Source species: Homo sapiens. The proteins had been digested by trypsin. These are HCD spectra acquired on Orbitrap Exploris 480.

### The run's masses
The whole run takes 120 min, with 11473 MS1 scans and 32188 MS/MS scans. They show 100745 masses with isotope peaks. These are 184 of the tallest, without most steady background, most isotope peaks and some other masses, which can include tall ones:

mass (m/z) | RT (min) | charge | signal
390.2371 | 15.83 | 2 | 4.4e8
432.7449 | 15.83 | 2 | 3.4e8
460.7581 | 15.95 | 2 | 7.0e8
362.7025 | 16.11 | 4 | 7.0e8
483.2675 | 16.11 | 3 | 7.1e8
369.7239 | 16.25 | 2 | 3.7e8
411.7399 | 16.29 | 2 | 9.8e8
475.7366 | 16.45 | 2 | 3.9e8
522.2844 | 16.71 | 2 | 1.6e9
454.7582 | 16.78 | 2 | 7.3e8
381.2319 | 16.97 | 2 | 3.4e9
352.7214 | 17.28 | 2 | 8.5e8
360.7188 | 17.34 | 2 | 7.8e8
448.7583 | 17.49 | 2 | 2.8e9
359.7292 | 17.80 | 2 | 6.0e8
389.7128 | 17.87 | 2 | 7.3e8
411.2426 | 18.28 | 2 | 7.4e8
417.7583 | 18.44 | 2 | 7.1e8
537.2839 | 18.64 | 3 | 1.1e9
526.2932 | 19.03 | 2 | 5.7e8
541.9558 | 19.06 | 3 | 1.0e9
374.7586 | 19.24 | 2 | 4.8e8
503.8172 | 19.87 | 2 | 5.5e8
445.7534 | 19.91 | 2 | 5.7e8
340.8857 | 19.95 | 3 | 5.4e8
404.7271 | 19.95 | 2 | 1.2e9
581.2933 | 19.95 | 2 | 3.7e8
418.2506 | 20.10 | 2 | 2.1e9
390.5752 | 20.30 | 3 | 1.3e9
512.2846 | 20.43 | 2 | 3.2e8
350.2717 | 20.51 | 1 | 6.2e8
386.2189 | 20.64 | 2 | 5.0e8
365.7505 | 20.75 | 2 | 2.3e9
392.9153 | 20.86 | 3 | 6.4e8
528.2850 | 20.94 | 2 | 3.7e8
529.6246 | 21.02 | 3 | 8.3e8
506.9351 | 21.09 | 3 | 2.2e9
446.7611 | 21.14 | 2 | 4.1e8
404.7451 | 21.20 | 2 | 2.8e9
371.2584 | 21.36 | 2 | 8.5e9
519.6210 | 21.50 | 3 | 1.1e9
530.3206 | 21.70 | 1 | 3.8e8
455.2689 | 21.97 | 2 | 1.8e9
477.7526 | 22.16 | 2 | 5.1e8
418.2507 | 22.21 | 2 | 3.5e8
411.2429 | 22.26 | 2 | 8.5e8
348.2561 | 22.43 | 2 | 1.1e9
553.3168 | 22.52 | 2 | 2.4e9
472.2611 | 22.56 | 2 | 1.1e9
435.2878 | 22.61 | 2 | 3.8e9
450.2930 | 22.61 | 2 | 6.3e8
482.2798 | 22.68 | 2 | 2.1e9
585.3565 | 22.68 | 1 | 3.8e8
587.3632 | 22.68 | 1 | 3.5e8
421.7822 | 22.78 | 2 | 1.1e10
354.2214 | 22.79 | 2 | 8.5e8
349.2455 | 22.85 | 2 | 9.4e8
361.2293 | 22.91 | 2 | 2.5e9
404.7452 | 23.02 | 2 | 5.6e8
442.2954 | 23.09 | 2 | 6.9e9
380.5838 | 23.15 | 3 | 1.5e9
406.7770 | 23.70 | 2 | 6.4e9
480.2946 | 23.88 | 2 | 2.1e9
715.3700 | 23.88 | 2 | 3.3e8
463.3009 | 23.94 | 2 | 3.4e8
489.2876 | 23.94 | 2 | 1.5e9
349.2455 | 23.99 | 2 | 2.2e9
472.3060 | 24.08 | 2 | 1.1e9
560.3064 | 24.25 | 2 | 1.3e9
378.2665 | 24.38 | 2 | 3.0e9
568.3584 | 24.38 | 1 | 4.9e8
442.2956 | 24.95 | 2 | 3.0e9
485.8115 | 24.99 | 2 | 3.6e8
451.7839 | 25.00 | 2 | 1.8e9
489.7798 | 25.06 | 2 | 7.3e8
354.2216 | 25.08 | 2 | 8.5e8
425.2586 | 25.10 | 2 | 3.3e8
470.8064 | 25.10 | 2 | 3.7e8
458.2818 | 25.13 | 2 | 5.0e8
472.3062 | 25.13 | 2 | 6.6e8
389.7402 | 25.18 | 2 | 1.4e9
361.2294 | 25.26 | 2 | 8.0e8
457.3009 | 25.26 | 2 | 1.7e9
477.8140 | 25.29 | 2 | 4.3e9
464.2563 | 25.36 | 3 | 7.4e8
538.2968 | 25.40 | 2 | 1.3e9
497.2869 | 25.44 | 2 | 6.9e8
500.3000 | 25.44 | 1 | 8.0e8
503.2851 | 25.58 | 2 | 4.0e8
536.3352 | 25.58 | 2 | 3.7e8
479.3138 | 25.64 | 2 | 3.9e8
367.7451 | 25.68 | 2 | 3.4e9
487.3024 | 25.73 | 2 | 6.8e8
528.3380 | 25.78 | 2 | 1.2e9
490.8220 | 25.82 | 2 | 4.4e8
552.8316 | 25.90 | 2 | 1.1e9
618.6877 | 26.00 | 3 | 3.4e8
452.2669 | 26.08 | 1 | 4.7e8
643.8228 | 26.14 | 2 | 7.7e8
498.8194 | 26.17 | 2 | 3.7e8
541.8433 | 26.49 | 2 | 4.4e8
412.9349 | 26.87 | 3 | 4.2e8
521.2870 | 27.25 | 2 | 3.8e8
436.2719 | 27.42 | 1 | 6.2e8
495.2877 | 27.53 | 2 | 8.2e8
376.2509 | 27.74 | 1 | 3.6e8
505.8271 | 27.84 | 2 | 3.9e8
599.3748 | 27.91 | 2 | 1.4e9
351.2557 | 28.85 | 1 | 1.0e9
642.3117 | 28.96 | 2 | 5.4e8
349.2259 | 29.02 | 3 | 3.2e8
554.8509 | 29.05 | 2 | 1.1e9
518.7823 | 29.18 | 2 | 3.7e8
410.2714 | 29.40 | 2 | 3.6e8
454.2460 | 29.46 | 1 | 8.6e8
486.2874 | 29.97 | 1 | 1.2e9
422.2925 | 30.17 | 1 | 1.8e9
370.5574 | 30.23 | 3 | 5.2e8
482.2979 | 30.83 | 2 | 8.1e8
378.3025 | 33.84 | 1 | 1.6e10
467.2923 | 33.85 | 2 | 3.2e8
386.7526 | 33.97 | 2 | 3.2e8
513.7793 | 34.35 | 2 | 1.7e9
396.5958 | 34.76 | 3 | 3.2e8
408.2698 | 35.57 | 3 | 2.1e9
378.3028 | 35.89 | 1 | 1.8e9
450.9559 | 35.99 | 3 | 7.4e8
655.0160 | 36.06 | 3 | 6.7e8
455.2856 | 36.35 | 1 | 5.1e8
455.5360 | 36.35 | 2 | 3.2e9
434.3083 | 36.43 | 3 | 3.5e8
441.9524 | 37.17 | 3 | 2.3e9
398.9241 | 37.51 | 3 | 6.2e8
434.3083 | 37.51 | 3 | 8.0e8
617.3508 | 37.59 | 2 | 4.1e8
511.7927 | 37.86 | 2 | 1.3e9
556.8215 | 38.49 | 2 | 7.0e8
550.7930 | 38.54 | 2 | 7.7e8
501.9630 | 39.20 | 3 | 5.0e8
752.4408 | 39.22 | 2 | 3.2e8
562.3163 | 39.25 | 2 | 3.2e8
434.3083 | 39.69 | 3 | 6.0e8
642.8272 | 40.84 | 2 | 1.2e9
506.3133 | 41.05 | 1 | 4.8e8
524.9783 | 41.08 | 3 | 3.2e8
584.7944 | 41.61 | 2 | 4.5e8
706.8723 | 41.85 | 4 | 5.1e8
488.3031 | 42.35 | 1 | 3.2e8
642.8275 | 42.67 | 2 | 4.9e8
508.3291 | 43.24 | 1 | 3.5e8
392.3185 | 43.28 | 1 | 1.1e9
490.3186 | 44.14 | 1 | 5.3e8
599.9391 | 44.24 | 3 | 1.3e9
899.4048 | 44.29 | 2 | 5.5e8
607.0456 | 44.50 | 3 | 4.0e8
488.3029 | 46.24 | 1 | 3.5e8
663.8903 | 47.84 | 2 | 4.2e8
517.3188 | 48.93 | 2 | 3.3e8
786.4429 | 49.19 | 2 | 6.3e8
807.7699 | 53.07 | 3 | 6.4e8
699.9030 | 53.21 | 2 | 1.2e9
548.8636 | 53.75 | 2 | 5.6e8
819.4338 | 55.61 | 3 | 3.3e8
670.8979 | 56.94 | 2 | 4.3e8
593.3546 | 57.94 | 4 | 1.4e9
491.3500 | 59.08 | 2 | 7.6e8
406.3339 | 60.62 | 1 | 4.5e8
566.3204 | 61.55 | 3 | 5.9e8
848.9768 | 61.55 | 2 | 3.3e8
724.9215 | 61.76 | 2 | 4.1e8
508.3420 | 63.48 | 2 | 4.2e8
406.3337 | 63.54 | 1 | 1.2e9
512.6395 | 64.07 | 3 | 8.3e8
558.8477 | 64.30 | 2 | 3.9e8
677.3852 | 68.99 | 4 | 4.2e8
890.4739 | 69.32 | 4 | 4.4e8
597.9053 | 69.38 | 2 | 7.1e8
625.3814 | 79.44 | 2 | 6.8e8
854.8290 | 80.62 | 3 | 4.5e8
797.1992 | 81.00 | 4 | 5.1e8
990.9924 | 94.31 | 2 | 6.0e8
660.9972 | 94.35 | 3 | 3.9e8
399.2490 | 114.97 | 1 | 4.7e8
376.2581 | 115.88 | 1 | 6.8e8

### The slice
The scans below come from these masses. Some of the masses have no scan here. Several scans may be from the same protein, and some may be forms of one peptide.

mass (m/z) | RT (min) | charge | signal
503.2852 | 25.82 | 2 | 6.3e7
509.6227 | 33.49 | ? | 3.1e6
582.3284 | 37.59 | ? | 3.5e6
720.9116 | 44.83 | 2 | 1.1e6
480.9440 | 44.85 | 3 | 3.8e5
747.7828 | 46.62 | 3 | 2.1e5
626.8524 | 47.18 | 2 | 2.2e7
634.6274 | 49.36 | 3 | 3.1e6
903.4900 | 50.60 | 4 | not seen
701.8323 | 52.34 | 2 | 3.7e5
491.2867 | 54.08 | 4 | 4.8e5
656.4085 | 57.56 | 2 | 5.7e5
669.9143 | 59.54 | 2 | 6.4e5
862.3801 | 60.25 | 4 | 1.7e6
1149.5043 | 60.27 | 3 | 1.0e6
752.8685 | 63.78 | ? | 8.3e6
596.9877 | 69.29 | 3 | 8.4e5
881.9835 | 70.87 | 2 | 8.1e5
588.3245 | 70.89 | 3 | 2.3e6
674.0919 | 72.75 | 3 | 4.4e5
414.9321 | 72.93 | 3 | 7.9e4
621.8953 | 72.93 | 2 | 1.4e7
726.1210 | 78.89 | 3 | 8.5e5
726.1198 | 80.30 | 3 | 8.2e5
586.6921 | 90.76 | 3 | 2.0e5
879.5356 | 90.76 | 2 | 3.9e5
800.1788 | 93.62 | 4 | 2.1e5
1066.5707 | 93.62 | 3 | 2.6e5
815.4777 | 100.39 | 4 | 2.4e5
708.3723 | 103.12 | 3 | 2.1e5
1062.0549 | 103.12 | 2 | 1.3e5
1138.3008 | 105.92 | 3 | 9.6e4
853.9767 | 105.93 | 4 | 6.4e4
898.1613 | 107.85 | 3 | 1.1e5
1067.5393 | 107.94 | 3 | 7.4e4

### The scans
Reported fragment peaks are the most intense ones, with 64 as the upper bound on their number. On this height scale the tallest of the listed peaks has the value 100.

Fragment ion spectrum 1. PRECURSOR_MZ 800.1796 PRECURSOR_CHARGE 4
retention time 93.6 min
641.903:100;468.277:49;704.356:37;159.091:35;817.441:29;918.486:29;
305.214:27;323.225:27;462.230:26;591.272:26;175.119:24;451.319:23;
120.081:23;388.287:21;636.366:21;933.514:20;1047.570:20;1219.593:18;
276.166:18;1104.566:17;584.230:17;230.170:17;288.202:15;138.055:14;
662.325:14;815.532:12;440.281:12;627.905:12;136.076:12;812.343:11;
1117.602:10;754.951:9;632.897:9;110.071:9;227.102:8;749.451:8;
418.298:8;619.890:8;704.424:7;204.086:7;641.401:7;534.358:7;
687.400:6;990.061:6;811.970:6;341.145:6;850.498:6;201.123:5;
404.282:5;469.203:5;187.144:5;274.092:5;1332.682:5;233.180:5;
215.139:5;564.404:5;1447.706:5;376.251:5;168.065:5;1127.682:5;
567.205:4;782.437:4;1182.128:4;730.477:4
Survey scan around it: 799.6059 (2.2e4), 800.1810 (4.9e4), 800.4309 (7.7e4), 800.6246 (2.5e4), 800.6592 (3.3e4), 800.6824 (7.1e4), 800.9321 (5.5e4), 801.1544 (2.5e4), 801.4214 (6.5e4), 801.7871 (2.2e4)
Best candidate: (tmtpro)-YPALTK(tmtpro)PENQDIDWTLLEGETR (99%)
Protein: Plastin-3 (PLS3, P13797)
Assignments: y1 175.119 | y2 276.166 | y4 462.230 | y5 591.272 | y6 704.356 | y7 817.441 | y8 918.486 | y9 1104.566 | y10 1219.593 | y11 1332.682 | y12 1447.706 | b1 468.277 | b3 636.366 | b4 749.451 | b5 850.498 | b6^2 641.903 | b8^2 754.951 | b9^2 811.970 | b11^2 933.514 | b12^2 990.061 | b13^2 1047.570 | b6-H2O^2 632.897 | b15-H2O^2 1182.128 | a1 440.281 | int(LT-CO) 187.144 | int(LT) 215.139 | int(PE) 227.102 | int(PEN) 341.145 | int(PENQ) 469.203 | int(TK(tmtpro)) 534.358 | int(PENQD) 584.230 | int(PALTK(tmtpro)) 815.532 | Y immonium 136.076 | W immonium 159.091 | tag ion 305.214

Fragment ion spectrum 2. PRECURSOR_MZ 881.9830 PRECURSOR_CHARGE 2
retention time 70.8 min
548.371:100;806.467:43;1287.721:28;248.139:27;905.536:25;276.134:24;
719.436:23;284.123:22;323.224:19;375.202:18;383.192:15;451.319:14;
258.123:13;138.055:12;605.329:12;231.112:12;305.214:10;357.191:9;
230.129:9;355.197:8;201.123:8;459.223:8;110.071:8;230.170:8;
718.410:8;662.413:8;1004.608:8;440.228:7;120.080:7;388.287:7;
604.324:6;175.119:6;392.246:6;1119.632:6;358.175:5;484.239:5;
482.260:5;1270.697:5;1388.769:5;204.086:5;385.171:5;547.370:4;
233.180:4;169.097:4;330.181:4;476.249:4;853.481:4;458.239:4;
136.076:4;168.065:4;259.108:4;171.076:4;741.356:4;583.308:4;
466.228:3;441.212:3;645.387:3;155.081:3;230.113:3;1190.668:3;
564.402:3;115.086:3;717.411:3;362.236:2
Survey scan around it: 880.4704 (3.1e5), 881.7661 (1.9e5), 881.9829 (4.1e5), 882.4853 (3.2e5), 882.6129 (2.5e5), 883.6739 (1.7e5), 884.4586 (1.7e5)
Best candidate: QFVTPADVVSGNPK(tmtpro) (99%)
Protein: Plastin-3 (PLS3, P13797) (or a close relative)
Assignments: y1 451.319 | y2 548.371 | y3 662.413 | y4 719.436 | y5 806.467 | y6 905.536 | y7 1004.608 | y8 1119.632 | y9 1190.668 | y10 1287.721 | y11 1388.769 | b2 276.134 | b3 375.202 | b4 476.249 | y3-NH3 645.387 | y10-NH3 1270.697 | b2-H2O 258.123 | b2-NH3 259.108 | b3-H2O 357.191 | b3-NH3 358.175 | b4-H2O 458.239 | b4-NH3 459.223 | b7-H2O 741.356 | a2 248.139 | int(PA) 169.097 | int(VT) 201.123 | int(PAD) 284.123 | int(PADV) 383.192 | int(TPAD) 385.171 | int(PADVV) 482.260 | F immonium 120.080 | tag ion 305.214

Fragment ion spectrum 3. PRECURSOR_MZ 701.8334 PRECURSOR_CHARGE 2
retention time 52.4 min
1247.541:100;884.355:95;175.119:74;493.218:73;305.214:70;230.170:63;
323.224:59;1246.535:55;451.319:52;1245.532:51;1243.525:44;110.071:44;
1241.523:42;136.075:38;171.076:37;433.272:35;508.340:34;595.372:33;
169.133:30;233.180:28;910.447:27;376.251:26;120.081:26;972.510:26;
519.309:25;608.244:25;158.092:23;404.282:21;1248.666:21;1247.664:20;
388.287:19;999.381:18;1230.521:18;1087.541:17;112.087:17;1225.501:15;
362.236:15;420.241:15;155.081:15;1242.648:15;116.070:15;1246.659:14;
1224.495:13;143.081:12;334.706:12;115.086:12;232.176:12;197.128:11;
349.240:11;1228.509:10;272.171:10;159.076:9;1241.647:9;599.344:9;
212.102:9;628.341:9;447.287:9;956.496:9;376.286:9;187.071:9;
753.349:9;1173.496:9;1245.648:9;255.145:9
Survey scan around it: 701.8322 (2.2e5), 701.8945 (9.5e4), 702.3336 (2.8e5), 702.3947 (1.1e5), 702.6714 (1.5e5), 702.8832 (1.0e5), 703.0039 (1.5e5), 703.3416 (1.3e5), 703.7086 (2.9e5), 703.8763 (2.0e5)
Best candidate: (tmtpro)-VN(deam)FEDC(cam)TGR (99%)
Protein: Cadherin-1 (CDH1, P12830)
Assignments: y1 175.119 | y4 493.218 | y5 608.244 | y7 884.355 | y8 999.381 | b1 404.282 | b2 519.309 | b5 910.447 | y1-NH3 158.092 | a1 376.286 | R-NH3 immonium 112.087 | F immonium 120.081 | tag ion 305.214

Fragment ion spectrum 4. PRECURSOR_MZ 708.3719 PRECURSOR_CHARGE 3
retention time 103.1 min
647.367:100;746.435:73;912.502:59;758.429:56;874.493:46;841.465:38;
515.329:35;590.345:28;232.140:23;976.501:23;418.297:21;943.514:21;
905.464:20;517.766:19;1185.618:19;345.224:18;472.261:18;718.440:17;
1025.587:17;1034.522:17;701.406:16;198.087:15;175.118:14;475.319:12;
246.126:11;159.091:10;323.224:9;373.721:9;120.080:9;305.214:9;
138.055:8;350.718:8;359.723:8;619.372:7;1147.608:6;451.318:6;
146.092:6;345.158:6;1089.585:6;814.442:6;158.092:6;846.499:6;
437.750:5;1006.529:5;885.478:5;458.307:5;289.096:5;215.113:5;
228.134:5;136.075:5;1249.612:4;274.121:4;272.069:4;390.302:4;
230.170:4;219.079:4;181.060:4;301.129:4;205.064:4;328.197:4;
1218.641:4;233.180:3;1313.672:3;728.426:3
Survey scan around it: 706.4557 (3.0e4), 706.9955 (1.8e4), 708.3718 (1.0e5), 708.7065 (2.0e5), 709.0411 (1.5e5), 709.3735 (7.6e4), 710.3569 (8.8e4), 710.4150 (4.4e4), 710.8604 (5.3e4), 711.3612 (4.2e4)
Best candidate: (tmtpro)-LGN(deam)GVQC(cam)LAM(ox)GWGLLGR (99%)
Protein: Neutrophil elastase (ELANE, P08246)
Assignments: y1 175.118 | y2 232.140 | y3 345.224 | y4 458.307 | y5 515.329 | y6 701.406 | y7 758.429 | y8 905.464 | y9 976.501 | y10 1089.585 | y11 1249.612 | b1 418.297 | b2 475.319 | b3 590.345 | b4 647.367 | b5 746.435 | b6 874.493 | b7 1034.522 | b8 1147.608 | b9 1218.641 | y1-NH3 158.092 | y2-NH3 215.113 | y3-NH3 328.197 | y8-CH4SO 841.465 | y9-CH4SO 912.502 | y10-CH4SO 1025.587 | y11-CH4SO 1185.618 | y12-CH4SO 1313.672 | b5-H2O 728.426 | a1 390.302 | a4 619.372 | a5 718.440 | a6 846.499 | a7 1006.529 | int(M(ox)G) 205.064 | int(AM(ox)) 219.079 | int(VQ) 228.134 | int(C(cam)L-CO) 246.126 | int(C(cam)L) 274.121 | int(QC(cam)) 289.096 | int(GWG) 301.129 | int(C(cam)LA) 345.158 | W immonium 159.091 | tag ion 305.214

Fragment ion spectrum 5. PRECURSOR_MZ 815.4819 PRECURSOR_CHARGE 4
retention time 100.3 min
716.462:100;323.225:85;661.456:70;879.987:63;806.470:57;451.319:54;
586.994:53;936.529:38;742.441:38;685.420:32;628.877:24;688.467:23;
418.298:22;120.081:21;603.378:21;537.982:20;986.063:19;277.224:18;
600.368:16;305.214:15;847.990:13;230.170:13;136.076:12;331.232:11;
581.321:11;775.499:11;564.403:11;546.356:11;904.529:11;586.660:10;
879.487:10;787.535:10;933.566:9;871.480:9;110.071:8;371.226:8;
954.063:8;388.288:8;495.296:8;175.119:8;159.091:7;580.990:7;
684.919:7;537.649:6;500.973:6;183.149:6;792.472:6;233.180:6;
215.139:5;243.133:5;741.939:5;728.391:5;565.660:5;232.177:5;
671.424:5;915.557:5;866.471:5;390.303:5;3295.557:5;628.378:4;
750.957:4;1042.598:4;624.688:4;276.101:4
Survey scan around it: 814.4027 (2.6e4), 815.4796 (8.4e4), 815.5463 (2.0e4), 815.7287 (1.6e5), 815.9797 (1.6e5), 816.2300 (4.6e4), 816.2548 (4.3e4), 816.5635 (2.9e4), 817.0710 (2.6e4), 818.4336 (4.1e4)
Best candidate: (tmtpro)-K(tmtpro)VTFN(deam)GLNQM(ox)IVIELGTNPLK(tmtpro) (85%)
Protein: Decorin (DCN, P07585)
Assignments: y1 451.319 | y2 564.403 | y3 661.456 | y3^2 331.232 | y4 775.499 | y6 933.566 | y18^4 581.321 | b5^2 600.368 | b6^2 628.877 | b7^2 685.420 | b8^2 742.441 | b9^2 806.470 | b10^2 879.987 | b11^2 936.529 | b12^2 986.063 | b13^2 1042.598 | y6-H2O 915.557 | b10-NH3^2 871.480 | int(IE-CO) 215.139 | int(IE) 243.133 | int(QM(ox)) 276.101 | F immonium 120.081 | tag ion 305.214

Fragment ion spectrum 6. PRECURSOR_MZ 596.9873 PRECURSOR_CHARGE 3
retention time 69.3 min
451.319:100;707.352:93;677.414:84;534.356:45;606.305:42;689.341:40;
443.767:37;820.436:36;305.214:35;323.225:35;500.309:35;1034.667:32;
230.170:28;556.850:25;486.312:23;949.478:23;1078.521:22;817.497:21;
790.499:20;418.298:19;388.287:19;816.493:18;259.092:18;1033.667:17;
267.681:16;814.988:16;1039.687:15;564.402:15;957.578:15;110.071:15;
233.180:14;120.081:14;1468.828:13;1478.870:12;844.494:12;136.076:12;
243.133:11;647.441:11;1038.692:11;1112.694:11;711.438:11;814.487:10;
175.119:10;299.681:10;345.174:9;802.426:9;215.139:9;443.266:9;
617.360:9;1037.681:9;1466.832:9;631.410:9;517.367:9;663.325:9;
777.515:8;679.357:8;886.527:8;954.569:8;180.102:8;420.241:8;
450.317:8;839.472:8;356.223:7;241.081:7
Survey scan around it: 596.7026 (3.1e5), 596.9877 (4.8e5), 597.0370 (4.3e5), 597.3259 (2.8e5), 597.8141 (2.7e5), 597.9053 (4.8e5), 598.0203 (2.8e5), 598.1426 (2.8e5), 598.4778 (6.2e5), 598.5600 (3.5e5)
Best candidate: (tmtpro)-DGETLEELM(ox)K(tmtpro) (99%)
Protein: Plastin-3 (PLS3, P13797)
Assignments: y1 451.319 | y2^2 299.681 | y3 711.438 | y3^2 356.223 | b1 420.241 | b3 606.305 | b4 707.352 | b5 820.436 | b6 949.478 | b7 1078.521 | y2-CH4SO 534.356 | y2-CH4SO^2 267.681 | y3-CH4SO 647.441 | b4-H2O 689.341 | b5-H2O 802.426 | a4 679.357 | tag ion 305.214

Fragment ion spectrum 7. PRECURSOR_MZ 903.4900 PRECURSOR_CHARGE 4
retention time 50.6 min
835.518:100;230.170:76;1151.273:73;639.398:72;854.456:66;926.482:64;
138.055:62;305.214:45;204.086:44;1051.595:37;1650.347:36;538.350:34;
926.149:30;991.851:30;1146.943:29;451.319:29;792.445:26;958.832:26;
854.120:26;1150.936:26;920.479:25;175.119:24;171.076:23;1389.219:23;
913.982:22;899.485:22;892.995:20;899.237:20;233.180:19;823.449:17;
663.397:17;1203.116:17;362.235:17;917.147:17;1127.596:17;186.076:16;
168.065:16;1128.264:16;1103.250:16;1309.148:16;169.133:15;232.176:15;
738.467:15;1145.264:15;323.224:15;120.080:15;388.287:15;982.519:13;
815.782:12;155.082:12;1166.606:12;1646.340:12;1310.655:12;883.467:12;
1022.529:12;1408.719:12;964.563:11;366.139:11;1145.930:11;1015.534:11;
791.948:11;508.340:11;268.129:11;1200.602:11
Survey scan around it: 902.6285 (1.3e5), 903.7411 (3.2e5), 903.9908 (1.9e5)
Best candidate: (tmtpro)-GSTIETEQK(tmtpro)EDK(tmtpro)GEDSEPVTSK(tmtpro) (99%)
Protein: Protein enabled homolog (ENAH, Q8N8S7)
Assignments: y1 451.319 | y2 538.350 | y3 639.398 | y4 738.467 | y5 835.518 | y6 964.563 | y7 1051.595 | y11^2 892.995 | b1 362.235 | b4 663.397 | b5 792.445 | b7 1022.529 | b9^2 791.948 | b11^2 913.982 | b14^3 815.782 | b15^3 854.120 | b17^3 926.149 | precursor-NH3^4 899.237 | tag ion 305.214 | b15^3 isotope 854.456 | precursor-NH3^4 isotope 899.485 | b17^3 isotope 926.482

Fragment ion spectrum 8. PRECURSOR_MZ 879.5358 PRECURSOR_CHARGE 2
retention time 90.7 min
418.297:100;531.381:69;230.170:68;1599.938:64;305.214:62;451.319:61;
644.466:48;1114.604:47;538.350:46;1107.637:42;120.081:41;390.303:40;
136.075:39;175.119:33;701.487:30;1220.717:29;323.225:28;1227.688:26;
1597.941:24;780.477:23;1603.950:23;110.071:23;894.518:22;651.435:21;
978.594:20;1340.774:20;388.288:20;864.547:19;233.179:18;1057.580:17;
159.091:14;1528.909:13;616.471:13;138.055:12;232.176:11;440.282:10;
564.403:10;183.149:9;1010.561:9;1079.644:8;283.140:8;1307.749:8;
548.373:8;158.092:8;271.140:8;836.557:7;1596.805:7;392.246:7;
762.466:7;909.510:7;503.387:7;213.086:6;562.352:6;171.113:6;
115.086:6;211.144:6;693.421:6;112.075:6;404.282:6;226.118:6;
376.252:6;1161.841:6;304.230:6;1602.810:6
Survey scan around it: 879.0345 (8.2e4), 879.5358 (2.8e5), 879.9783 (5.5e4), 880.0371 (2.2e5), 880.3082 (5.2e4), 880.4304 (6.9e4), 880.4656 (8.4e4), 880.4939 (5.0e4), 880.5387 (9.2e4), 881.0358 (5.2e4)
Best candidate: (tmtpro)-LLLGYNEISK(tmtpro) (99%)
Protein: Osteomodulin (OMD, Q99983)
Assignments: y1 451.319 | y2 538.350 | y3 651.435 | y4 780.477 | y5 894.518 | y6 1057.580 | y7 1114.604 | y8 1227.688 | y9 1340.774 | b1 418.297 | b2 531.381 | b3 644.466 | b4 701.487 | b5 864.547 | b6 978.594 | b7 1107.637 | b8 1220.717 | b9 1307.749 | y4-H2O 762.466 | a1 390.303 | a2 503.387 | a3 616.471 | a5 836.557 | a7 1079.644 | int(LG) 171.113 | Y immonium 136.075 | tag ion 305.214

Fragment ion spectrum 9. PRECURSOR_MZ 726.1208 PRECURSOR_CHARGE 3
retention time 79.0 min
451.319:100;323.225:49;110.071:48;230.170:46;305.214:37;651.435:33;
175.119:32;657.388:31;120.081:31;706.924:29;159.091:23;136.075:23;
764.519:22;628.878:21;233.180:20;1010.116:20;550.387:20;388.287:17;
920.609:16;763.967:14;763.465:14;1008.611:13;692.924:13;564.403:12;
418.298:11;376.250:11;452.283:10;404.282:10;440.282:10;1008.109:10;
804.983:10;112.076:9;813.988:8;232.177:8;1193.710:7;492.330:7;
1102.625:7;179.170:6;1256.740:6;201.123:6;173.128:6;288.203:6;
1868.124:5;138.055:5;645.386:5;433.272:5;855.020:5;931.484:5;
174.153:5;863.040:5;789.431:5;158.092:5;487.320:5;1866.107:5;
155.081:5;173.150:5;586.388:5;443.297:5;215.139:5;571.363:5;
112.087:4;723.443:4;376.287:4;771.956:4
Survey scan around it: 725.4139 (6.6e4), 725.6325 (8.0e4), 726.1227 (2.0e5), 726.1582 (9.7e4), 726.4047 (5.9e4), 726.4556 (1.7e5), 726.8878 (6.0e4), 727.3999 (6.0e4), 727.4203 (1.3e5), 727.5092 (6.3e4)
Best candidate: (tmtpro)-FK(tmtpro)VGTDGVITVK(tmtpro) (99%)
Protein: Cadherin-1 (CDH1, P12830)
Assignments: y1 451.319 | y2 550.387 | y3 651.435 | y4 764.519 | y6 920.609 | y9 1193.710 | y11^2 863.040 | b1 452.283 | b3^2 492.330 | b5^2 571.363 | b6 1256.740 | b6^2 628.878 | b7^2 657.388 | b8^2 706.924 | b9^2 763.465 | b10^2 813.988 | b10-H2O^2 804.983 | int(TV-CO) 173.128 | int(TV) 201.123 | int(IT) 215.139 | F immonium 120.081 | tag ion 305.214 | b9^2 isotope 763.967

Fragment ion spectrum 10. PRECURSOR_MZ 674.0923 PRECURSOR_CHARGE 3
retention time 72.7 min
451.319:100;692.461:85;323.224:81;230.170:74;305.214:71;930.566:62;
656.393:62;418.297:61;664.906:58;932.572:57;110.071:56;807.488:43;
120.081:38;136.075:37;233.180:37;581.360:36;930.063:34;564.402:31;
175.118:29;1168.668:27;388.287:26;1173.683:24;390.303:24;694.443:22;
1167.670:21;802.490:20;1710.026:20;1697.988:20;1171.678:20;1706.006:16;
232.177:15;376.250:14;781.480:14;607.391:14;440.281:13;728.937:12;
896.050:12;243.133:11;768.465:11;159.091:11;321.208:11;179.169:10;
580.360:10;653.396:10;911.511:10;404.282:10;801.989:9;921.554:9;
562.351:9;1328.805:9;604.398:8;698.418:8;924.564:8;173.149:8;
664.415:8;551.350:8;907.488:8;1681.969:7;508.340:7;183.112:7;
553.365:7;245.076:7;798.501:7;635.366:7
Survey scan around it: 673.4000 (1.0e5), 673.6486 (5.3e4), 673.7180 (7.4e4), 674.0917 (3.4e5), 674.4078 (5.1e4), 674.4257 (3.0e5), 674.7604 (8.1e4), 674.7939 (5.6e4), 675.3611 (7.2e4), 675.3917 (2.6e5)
Best candidate: (tmtpro)-LYLSK(tmtpro)N(deam)QLK(tmtpro) (99%)
Protein: Decorin (DCN, P07585)
Assignments: y1 451.319 | y2 564.402 | y3 692.461 | y4 807.488 | y8^2 801.989 | b1 418.297 | b2 581.360 | b3 694.443 | b4 781.480 | b5^2 607.391 | b6 1328.805 | b6^2 664.906 | b7^2 728.937 | b6-NH3^2 656.393 | a1 390.303 | a2 553.365 | int(SK(tmtpro)N(deam)) 635.366 | Y immonium 136.075 | tag ion 305.214

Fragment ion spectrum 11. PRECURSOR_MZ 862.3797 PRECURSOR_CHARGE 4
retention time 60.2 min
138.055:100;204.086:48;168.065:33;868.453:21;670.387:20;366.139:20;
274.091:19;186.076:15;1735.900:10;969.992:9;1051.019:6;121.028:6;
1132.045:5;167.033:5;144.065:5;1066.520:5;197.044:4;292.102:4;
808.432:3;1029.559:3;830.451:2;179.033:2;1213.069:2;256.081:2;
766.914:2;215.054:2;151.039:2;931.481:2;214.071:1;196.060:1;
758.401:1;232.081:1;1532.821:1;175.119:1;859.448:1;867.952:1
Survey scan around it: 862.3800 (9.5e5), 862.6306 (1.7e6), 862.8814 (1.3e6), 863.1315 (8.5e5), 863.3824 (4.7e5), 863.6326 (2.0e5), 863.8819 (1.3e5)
Best candidate: (tmtpro)-EN(HexNAc4Hex5NeuAc1)ISDPTSPLR (90%)
Protein: Immunoglobulin J chain (JCHAIN, P01591)
Assignments: y1 175.119 | y6 670.387 | HexNAc fragment oxonium 138.055 | HexNAc fragment oxonium 144.065 | HexNAc-2H2O oxonium 168.065 | HexNAc-H2O oxonium 186.076 | HexNAc oxonium 204.086 | NeuAc-H2O oxonium 274.091 | NeuAc oxonium 292.102 | HexHexNAc oxonium 366.139 | Y0^2 766.914 | Y1^2 868.453 | Y2^2 969.992 | Y3^2 1051.019 | Y4^2 1132.045 | Y5^2 1213.069 | Y0 1532.821 | Y1 1735.900

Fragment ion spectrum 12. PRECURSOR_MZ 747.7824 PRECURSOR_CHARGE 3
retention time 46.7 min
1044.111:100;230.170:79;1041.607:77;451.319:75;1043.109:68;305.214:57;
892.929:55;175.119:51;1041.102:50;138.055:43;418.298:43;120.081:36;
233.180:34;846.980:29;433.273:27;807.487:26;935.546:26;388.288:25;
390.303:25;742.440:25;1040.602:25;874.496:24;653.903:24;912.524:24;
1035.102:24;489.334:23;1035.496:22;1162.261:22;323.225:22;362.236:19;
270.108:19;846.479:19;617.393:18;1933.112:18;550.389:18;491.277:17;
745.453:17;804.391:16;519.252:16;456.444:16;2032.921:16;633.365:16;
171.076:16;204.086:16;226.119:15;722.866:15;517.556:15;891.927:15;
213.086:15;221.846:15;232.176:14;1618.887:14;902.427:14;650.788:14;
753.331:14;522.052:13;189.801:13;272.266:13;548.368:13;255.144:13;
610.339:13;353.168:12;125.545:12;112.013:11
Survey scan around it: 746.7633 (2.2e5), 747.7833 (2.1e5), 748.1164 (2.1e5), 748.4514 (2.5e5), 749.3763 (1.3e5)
Best candidate: (tmtpro)-LAQQEK(tmtpro)QEQVK(tmtpro) (99%)
Protein: MICOS complex subunit MIC60 (IMMT, Q16891)
Assignments: y1 451.319 | y2 550.389 | y4 807.487 | y5 935.546 | y10^2 912.524 | b1 418.298 | b2 489.334 | b3 617.393 | b4 745.453 | b5 874.496 | b6^2 653.903 | b9^2 846.479 | a1 390.303 | tag ion 305.214 | b9^2 isotope 846.980

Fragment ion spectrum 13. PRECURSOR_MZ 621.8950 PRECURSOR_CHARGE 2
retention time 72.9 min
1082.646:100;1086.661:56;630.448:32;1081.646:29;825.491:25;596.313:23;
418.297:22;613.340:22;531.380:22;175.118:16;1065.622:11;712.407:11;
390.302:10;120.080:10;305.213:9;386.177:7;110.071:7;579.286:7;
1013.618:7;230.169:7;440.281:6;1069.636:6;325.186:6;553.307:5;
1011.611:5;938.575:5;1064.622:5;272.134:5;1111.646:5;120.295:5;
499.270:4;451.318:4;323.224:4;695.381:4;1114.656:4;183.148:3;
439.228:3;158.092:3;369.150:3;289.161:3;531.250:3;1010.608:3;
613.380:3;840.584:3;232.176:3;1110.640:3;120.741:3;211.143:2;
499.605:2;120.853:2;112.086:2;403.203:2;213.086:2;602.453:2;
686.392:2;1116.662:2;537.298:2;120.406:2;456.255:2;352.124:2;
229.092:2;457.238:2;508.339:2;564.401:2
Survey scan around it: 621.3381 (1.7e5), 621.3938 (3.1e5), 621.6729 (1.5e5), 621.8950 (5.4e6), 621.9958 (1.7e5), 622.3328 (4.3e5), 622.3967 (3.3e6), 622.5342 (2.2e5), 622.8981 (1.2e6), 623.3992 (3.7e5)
Best candidate: (tmtpro)-IIVPLNNR (99%)
Protein: Immunoglobulin J chain (JCHAIN, P01591)
Assignments: y1 175.118 | y2 289.161 | y3 403.203 | y5 613.340 | y6 712.407 | y7 825.491 | b1 418.297 | b2 531.380 | b3 630.448 | b5 840.584 | y1-NH3 158.092 | y2-NH3 272.134 | y3-NH3 386.177 | y5-NH3 596.313 | y6-NH3 695.381 | a1 390.302 | a3 602.453 | precursor-NH3^2 613.380 | int(PLN) 325.186 | int(PLNN) 439.228 | R-NH3 immonium 112.086 | tag ion 305.213

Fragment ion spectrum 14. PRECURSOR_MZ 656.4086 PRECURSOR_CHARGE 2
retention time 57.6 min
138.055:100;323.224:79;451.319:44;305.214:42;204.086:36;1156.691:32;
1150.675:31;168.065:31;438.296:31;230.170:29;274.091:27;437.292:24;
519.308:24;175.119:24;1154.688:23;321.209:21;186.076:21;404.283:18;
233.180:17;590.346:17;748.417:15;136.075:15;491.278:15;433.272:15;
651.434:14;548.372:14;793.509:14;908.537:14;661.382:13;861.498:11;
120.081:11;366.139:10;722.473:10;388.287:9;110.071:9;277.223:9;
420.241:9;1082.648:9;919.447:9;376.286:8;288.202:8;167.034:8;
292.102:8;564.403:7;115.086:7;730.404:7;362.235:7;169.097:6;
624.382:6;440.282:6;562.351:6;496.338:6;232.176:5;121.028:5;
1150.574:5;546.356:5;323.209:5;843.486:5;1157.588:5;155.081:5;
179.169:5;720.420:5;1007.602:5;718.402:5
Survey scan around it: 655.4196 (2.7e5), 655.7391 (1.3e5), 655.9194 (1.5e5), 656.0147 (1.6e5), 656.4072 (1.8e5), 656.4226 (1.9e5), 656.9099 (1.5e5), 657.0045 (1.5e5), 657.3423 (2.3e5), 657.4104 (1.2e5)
Best candidate: (tmtpro)-VDAASLK(tmtpro) (99%)
Protein: Decorin (DCN, P07585)
Assignments: y1 451.319 | y2 564.403 | y3 651.434 | y4 722.473 | y5 793.509 | y6 908.537 | b1 404.283 | b2 519.308 | b3 590.346 | b4 661.382 | b5 748.417 | b6 861.498 | b5-H2O 730.404 | b6-H2O 843.486 | a1 376.286 | a3 562.351 | a5 720.420 | tag ion 305.214

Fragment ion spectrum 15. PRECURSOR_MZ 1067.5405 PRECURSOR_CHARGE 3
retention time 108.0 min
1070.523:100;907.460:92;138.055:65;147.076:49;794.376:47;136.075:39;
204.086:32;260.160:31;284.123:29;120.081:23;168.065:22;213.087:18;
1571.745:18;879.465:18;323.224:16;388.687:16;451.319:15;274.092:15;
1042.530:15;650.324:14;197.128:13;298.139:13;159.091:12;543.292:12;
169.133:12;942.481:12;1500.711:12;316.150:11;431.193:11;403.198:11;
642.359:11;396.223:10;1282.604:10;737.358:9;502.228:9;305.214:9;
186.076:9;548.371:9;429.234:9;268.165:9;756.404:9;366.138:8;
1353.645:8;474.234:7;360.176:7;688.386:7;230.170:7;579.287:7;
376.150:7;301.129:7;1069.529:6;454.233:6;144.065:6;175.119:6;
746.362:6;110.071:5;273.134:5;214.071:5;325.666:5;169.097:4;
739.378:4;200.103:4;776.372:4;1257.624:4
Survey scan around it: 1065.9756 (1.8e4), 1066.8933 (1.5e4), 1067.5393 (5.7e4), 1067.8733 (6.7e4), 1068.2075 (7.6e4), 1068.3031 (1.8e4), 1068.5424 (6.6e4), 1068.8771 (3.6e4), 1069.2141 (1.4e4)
Best candidate: (tmtpro)-GGC(cam)ASGLYPDAFAPVAQFVNWIDSIIQ (99%)
Protein: Neutrophil elastase (ELANE, P08246)
Assignments: y1 147.076 | y2 260.160 | y6 688.386 | b3 579.287 | b4 650.324 | b5 737.358 | b6 794.376 | b7 907.460 | b8 1070.523 | b10 1282.604 | b11 1353.645 | b12 1500.711 | b13 1571.745 | b6-H2O 776.372 | a7 879.465 | a8 1042.530 | int(AP) 169.097 | int(PV-CO) 169.133 | int(PV) 197.128 | int(AQ) 200.103 | int(PD) 213.087 | int(APV) 268.165 | int(NW-CO) 273.134 | int(PDA) 284.123 | int(IDS-H2O) 298.139 | int(NW) 301.129 | int(IDS) 316.150 | int(YPD) 376.150 | int(PVAQ) 396.223 | int(IDSI) 429.234 | int(PDAF) 431.193 | int(WIDS) 502.228 | int(PVAQF) 543.292 | int(PVAQFV) 642.359 | F immonium 120.081 | Y immonium 136.075 | W immonium 159.091 | tag ion 305.214

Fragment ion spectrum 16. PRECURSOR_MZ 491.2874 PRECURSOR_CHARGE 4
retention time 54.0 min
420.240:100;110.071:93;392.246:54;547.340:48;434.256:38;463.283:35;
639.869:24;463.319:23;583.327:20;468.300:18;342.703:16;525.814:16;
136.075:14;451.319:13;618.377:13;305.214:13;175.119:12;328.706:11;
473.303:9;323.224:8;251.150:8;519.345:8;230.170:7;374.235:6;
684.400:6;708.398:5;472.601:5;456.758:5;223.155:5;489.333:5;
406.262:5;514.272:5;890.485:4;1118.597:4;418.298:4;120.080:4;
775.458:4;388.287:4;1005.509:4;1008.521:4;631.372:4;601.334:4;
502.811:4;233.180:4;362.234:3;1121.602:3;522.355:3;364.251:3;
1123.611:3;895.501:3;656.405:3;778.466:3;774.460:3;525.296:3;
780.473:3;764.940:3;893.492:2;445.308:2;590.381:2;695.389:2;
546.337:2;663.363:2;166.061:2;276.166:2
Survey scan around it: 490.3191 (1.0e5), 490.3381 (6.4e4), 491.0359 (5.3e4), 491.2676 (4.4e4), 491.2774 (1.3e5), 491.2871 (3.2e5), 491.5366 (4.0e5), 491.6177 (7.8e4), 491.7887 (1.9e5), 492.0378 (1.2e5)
Best candidate: (tmtpro)-ELHLDN(deam)NK(tmtpro)LTR (99%)
Protein: Decorin (DCN, P07585)
Assignments: y1 175.119 | y2 276.166 | y5^2 468.300 | y6^2 525.814 | y7^2 583.327 | y8^2 639.869 | y9^2 708.398 | y9^3 472.601 | y10^2 764.940 | b1 434.256 | b2 547.340 | b3 684.400 | b3^2 342.703 | b5^2 456.758 | b6^2 514.272 | b8^3 525.296 | a1 406.262 | a2 519.345 | a3 656.405 | int(LH-CO) 223.155 | int(LH) 251.150 | int(N(deam)NK(tmtpro)L) 775.458 | H immonium 110.071 | tag ion 305.214

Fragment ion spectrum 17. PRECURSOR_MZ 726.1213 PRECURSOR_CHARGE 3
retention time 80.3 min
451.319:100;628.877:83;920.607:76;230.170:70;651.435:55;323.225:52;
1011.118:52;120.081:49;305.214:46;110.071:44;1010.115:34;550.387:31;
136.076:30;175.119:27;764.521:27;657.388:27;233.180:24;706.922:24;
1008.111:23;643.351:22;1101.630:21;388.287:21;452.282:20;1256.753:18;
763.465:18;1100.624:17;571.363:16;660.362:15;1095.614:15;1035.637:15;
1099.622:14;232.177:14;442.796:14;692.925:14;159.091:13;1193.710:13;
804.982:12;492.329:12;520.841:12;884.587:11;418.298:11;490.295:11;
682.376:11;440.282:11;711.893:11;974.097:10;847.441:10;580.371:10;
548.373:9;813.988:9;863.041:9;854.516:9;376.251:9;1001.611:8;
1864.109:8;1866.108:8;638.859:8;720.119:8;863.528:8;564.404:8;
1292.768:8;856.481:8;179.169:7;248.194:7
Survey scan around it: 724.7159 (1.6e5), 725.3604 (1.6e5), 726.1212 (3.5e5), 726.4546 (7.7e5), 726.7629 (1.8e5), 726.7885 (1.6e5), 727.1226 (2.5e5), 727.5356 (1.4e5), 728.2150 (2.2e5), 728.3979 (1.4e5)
Same precursor as scan 9. Shared peaks include scan 9's b10^2, y1, y2, y3, y4, y6, y9 and y11^2.
Best candidate: (tmtpro)-FK(tmtpro)VGTDGVITVK(tmtpro) (99%)
Protein: Cadherin-1 (CDH1, P12830)
Assignments: y1 451.319 | y2 550.387 | y3 651.435 | y4 764.521 | y6 920.607 | y7 1035.637 | y9 1193.710 | y10 1292.768 | y11^2 863.041 | b1 452.282 | b2 884.587 | b2^2 442.796 | b3^2 492.329 | b4^2 520.841 | b5^2 571.363 | b6 1256.753 | b6^2 628.877 | b7^2 657.388 | b8^2 706.922 | b9^2 763.465 | b10^2 813.988 | b11^2 863.528 | b10-H2O^2 804.982 | b11-H2O^2 854.516 | precursor-H2O^3 720.119 | F immonium 120.081 | tag ion 305.214

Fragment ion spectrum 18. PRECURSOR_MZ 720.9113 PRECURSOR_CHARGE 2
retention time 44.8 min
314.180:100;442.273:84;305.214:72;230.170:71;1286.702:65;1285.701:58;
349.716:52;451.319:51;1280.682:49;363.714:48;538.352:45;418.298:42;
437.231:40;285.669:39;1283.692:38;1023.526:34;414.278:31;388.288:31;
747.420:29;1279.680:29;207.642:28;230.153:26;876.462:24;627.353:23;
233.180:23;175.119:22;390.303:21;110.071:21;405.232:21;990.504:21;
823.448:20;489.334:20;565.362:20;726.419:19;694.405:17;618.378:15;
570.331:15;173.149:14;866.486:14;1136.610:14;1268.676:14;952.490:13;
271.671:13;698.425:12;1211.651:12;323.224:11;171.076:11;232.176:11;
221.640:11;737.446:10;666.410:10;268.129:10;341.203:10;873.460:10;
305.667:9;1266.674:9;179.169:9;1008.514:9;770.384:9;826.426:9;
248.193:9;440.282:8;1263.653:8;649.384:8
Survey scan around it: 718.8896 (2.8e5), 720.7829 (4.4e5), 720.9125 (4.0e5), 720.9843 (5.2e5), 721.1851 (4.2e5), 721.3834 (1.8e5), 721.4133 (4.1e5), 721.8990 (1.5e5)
Best candidate: (tmtpro)-LAEEENK(tmtpro) (99%)
Protein: Peptidyl-prolyl cis-trans isomerase FKBP4 (FKBP4, Q02790)
Assignments: y1 451.319 | y2 565.362 | y3 694.405 | y4 823.448 | y5 952.490 | y6 1023.526 | b1 418.298 | b2 489.334 | b3 618.378 | b4 747.420 | b5 876.462 | b6 990.504 | a1 390.303 | tag ion 305.214

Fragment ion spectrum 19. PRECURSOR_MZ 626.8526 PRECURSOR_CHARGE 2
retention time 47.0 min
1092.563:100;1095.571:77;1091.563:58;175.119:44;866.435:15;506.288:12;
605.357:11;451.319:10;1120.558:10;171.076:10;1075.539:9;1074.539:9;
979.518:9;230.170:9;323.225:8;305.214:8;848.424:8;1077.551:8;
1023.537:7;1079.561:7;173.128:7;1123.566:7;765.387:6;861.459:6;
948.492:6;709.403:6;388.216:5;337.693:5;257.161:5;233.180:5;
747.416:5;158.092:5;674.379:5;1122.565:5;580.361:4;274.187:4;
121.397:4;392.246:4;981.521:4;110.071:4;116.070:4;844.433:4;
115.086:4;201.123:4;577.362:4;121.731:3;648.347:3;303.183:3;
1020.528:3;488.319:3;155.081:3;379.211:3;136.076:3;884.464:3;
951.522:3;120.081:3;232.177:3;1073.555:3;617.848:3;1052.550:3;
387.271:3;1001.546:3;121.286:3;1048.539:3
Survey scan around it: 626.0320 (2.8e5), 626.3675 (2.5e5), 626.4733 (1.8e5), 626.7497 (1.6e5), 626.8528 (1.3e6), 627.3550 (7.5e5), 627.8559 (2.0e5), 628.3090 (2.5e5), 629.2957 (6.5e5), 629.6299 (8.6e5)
Best candidate: (tmtpro)-SNVC(cam)TLVR (99%)
Protein: Neutrophil elastase (ELANE, P08246)
Assignments: y1 175.119 | y2 274.187 | y3 387.271 | y4 488.319 | y5 648.347 | y6 747.416 | y7 861.459 | b1 392.246 | b2 506.288 | b3 605.357 | b4 765.387 | b5 866.435 | b6 979.518 | y1-NH3 158.092 | y2-NH3 257.161 | y7-NH3 844.433 | b5-H2O 848.424 | a3 577.362 | a6 951.522 | precursor-H2O^2 617.848 | tag ion 305.214

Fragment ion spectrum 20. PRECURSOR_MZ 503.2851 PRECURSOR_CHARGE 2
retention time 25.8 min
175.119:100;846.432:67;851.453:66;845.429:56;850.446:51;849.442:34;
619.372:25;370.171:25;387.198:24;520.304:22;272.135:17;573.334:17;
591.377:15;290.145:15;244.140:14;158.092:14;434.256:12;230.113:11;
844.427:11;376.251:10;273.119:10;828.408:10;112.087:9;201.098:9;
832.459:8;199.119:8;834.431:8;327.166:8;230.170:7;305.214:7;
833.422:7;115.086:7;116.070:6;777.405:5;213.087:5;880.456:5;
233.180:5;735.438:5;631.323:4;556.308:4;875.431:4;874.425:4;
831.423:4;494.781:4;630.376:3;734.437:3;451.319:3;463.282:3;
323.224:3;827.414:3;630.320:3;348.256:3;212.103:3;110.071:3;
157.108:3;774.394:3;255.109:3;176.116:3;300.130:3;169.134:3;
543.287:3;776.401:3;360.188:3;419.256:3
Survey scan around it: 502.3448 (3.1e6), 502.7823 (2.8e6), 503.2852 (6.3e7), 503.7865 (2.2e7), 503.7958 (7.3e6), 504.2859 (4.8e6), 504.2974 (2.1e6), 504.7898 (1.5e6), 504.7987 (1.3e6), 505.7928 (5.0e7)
Best candidate: (tmtpro)-ASGVPDR (99%)
Protein: Immunoglobulin kappa variable 2D-28 (IGKV2D-28, P01615) (or a close relative)
Assignments: y1 175.119 | y2 290.145 | y3 387.198 | y5 543.287 | y6 630.320 | b1 376.251 | b2 463.282 | b3 520.304 | b4 619.372 | y1-H2O 157.108 | y1-NH3 158.092 | y2-H2O 272.135 | y2-NH3 273.119 | y3-NH3 370.171 | a1 348.256 | a4 591.377 | R-NH3 immonium 112.087 | tag ion 305.214

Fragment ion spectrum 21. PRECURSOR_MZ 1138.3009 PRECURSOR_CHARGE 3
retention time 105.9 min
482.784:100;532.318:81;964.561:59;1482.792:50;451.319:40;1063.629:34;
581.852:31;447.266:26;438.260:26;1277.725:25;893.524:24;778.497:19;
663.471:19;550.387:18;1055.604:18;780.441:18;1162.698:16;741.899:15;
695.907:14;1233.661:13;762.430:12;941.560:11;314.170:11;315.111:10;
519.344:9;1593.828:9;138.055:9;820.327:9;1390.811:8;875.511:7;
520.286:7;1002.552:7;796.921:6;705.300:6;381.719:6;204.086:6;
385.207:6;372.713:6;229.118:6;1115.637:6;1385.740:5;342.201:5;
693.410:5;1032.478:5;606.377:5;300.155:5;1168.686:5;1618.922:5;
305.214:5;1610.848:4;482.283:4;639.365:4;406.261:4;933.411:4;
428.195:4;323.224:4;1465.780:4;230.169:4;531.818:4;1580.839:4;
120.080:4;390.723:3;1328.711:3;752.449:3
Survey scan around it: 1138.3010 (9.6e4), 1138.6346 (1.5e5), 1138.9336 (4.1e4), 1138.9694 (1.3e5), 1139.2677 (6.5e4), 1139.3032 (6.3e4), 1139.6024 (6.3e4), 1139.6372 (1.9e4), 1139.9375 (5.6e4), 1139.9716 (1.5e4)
Best candidate: (tmtpro)-TISSSLAVVDLIDAIQPGC(cam)INYDLVK(tmtpro) (99%)
Protein: Plastin-3 (PLS3, P13797)
Assignments: y1 451.319 | y2 550.387 | y3 663.471 | y4 778.497 | y5 941.560 | y6 1055.604 | y7 1168.686 | y8 1328.711 | y9 1385.740 | y10 1482.792 | y10^2 741.899 | y11 1610.848 | b1 406.261 | b2 519.344 | b3 606.377 | b4 693.410 | b5 780.441 | b6 893.524 | b7 964.561 | b8 1063.629 | b9 1162.698 | b10 1277.725 | b11 1390.811 | b13 1618.922 | y11-NH3 1593.828 | y11-H2O^2 796.921 | b5-H2O 762.430 | b6-H2O 875.511 | a5 752.449 | int(DL) 229.118 | int(IDA) 300.155 | int(VVD) 314.170 | int(PGC(cam)) 315.111 | int(DLI) 342.201 | int(AVVD) 385.207 | int(PGC(cam)I) 428.195 | int(PGC(cam)INY) 705.300 | tag ion 305.214

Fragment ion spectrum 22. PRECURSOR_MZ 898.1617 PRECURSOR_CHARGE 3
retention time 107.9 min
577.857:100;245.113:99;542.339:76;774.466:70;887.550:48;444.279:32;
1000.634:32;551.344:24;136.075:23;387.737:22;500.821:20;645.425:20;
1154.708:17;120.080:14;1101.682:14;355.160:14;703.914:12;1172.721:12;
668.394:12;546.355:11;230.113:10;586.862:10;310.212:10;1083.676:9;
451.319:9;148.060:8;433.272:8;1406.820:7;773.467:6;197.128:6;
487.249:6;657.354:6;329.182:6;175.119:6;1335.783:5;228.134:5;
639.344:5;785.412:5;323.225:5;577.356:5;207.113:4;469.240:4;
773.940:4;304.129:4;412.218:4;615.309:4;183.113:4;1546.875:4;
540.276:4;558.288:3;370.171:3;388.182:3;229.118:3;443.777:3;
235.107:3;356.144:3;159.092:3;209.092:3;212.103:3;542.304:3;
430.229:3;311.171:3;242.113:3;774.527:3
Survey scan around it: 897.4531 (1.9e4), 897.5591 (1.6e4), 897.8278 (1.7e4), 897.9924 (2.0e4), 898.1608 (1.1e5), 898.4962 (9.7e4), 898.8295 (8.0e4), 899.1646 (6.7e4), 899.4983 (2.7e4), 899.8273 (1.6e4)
Best candidate: (tmtpro)-QIVEILTAYASAVGIGTTQVQPE (99%)
Protein: MICOS complex subunit MIC60 (IMMT, Q16891)
Assignments: y1 148.060 | y2 245.113 | b1 433.272 | b2 546.355 | b3 645.425 | b4 774.466 | b5 887.550 | b6 1000.634 | b7 1101.682 | b8 1172.721 | b9 1335.783 | b10 1406.820 | y3-H2O 355.160 | y3-NH3 356.144 | b7-H2O 1083.676 | b8-H2O 1154.708 | b12-H2O 1546.875 | int(AY-CO) 207.113 | int(TQ-H2O) 212.103 | int(QV) 228.134 | int(VE) 229.118 | int(TQ) 230.113 | int(AY) 235.107 | int(TQV-H2O) 311.171 | int(TQV) 329.182 | int(GTTQ) 388.182 | int(TTQV) 430.229 | Y immonium 136.075

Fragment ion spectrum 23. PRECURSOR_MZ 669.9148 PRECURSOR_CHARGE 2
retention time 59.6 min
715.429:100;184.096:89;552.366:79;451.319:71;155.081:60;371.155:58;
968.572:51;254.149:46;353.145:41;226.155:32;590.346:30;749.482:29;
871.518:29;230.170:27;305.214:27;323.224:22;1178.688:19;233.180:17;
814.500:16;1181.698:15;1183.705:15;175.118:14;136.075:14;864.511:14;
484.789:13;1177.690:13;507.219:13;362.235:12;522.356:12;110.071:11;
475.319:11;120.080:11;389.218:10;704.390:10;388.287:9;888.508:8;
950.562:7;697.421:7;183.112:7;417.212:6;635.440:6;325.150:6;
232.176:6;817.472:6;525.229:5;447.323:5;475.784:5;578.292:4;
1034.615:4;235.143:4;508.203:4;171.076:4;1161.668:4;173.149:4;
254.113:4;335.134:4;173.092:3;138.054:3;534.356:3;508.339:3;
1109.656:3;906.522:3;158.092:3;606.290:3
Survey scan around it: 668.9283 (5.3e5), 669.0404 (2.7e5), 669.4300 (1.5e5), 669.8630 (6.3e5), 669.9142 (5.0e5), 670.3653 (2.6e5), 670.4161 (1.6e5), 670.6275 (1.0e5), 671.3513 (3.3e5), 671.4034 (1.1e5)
Best candidate: (tmtpro)-GLN(deam)NLAK(tmtpro) (99%)
Protein: Decorin (DCN, P07585)
Assignments: y1 451.319 | y2 522.356 | y3 635.440 | y4 749.482 | y5 864.511 | b1 362.235 | b2 475.319 | b3 590.346 | b4 704.390 | b5 817.472 | b6 888.508 | a2 447.323 | tag ion 305.214

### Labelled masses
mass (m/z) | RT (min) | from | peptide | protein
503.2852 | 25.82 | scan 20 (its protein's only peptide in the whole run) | (tmtpro)-ASGVPDR | IGKV2D-28 (or a close relative) (rests on one peptide)
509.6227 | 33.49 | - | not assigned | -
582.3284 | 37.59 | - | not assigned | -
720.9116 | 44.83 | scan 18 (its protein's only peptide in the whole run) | (tmtpro)-LAEEENK(tmtpro) | FKBP4 (rests on one peptide)
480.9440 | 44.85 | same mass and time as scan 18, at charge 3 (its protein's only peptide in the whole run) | (tmtpro)-LAEEENK(tmtpro) | FKBP4 (rests on one peptide)
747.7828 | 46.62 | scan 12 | (tmtpro)-LAQQEK(tmtpro)QEQVK(tmtpro) | IMMT
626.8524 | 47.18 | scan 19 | (tmtpro)-SNVC(cam)TLVR | ELANE
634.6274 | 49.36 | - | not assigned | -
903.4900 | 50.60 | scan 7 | (tmtpro)-GSTIETEQK(tmtpro)EDK(tmtpro)GEDSEPVTSK(tmtpro) | ENAH
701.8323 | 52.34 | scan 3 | (tmtpro)-VN(deam)FEDC(cam)TGR | CDH1
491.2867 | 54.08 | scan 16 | (tmtpro)-ELHLDN(deam)NK(tmtpro)LTR | DCN
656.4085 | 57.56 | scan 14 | (tmtpro)-VDAASLK(tmtpro) | DCN
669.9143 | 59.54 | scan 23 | (tmtpro)-GLN(deam)NLAK(tmtpro) | DCN
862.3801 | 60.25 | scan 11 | (tmtpro)-EN(HexNAc4Hex5NeuAc1)ISDPTSPLR | JCHAIN
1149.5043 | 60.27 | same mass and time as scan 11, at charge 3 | (tmtpro)-EN(HexNAc4Hex5NeuAc1)ISDPTSPLR | JCHAIN
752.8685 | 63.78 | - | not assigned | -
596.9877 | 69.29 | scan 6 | (tmtpro)-DGETLEELM(ox)K(tmtpro) | PLS3
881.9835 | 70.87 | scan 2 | QFVTPADVVSGNPK(tmtpro) | PLS3 (or a close relative)
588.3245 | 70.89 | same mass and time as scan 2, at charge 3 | QFVTPADVVSGNPK(tmtpro) | PLS3 (or a close relative)
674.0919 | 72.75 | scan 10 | (tmtpro)-LYLSK(tmtpro)N(deam)QLK(tmtpro) | DCN
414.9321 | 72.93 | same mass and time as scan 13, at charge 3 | (tmtpro)-IIVPLNNR | JCHAIN
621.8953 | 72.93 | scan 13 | (tmtpro)-IIVPLNNR | JCHAIN
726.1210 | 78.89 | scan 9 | (tmtpro)-FK(tmtpro)VGTDGVITVK(tmtpro) | CDH1
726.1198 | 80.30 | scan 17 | (tmtpro)-FK(tmtpro)VGTDGVITVK(tmtpro) | CDH1
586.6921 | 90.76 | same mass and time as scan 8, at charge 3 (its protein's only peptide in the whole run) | (tmtpro)-LLLGYNEISK(tmtpro) | OMD (rests on one peptide)
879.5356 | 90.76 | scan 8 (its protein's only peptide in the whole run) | (tmtpro)-LLLGYNEISK(tmtpro) | OMD (rests on one peptide)
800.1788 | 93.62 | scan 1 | (tmtpro)-YPALTK(tmtpro)PENQDIDWTLLEGETR | PLS3
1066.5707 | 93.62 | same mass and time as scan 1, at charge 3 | (tmtpro)-YPALTK(tmtpro)PENQDIDWTLLEGETR | PLS3
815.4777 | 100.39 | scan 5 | (tmtpro)-K(tmtpro)VTFN(deam)GLNQM(ox)IVIELGTNPLK(tmtpro) | DCN
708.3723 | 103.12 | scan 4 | (tmtpro)-LGN(deam)GVQC(cam)LAM(ox)GWGLLGR | ELANE
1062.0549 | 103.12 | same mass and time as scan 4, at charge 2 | (tmtpro)-LGN(deam)GVQC(cam)LAM(ox)GWGLLGR | ELANE
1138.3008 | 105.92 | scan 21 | (tmtpro)-TISSSLAVVDLIDAIQPGC(cam)INYDLVK(tmtpro) | PLS3
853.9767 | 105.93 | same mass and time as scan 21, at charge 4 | (tmtpro)-TISSSLAVVDLIDAIQPGC(cam)INYDLVK(tmtpro) | PLS3
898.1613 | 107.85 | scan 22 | (tmtpro)-QIVEILTAYASAVGIGTTQVQPE | IMMT
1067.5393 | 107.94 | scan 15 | (tmtpro)-GGC(cam)ASGLYPDAFAPVAQFVNWIDSIIQ | ELANE

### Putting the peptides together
- Scans 1, 2, 6 and 21: 4 peptides of Plastin-3 (PLS3, P13797). These scans cover residues 257-266, 351-364, 377-398 and 548-573 of its 630 residues. 1 of the peptides could also come from a close relative.
- Scans 3, 9 and 17: 2 peptides of Cadherin-1 (CDH1, P12830). These scans cover residues 55-63 and 75-86 of its 882 residues.
- Scans 4, 15 and 19: 3 peptides of Neutrophil elastase (ELANE, P08246). These scans cover residues 145-161, 184-191 and 221-247 of its 267 residues.
- Scans 5, 10, 14, 16 and 23: 5 peptides of Decorin (DCN, P07585). These scans cover residues 134-142, 167-187, 236-249 and 273-283 of its 359 residues.
- Scans 11 and 13: 2 peptides of Immunoglobulin J chain (JCHAIN, P01591). These scans cover residues 62-80 of its 159 residues.
- Scans 12 and 22: 2 peptides of MICOS complex subunit MIC60 (IMMT, Q16891). These scans cover residues 206-216 and 736-758 of its 758 residues.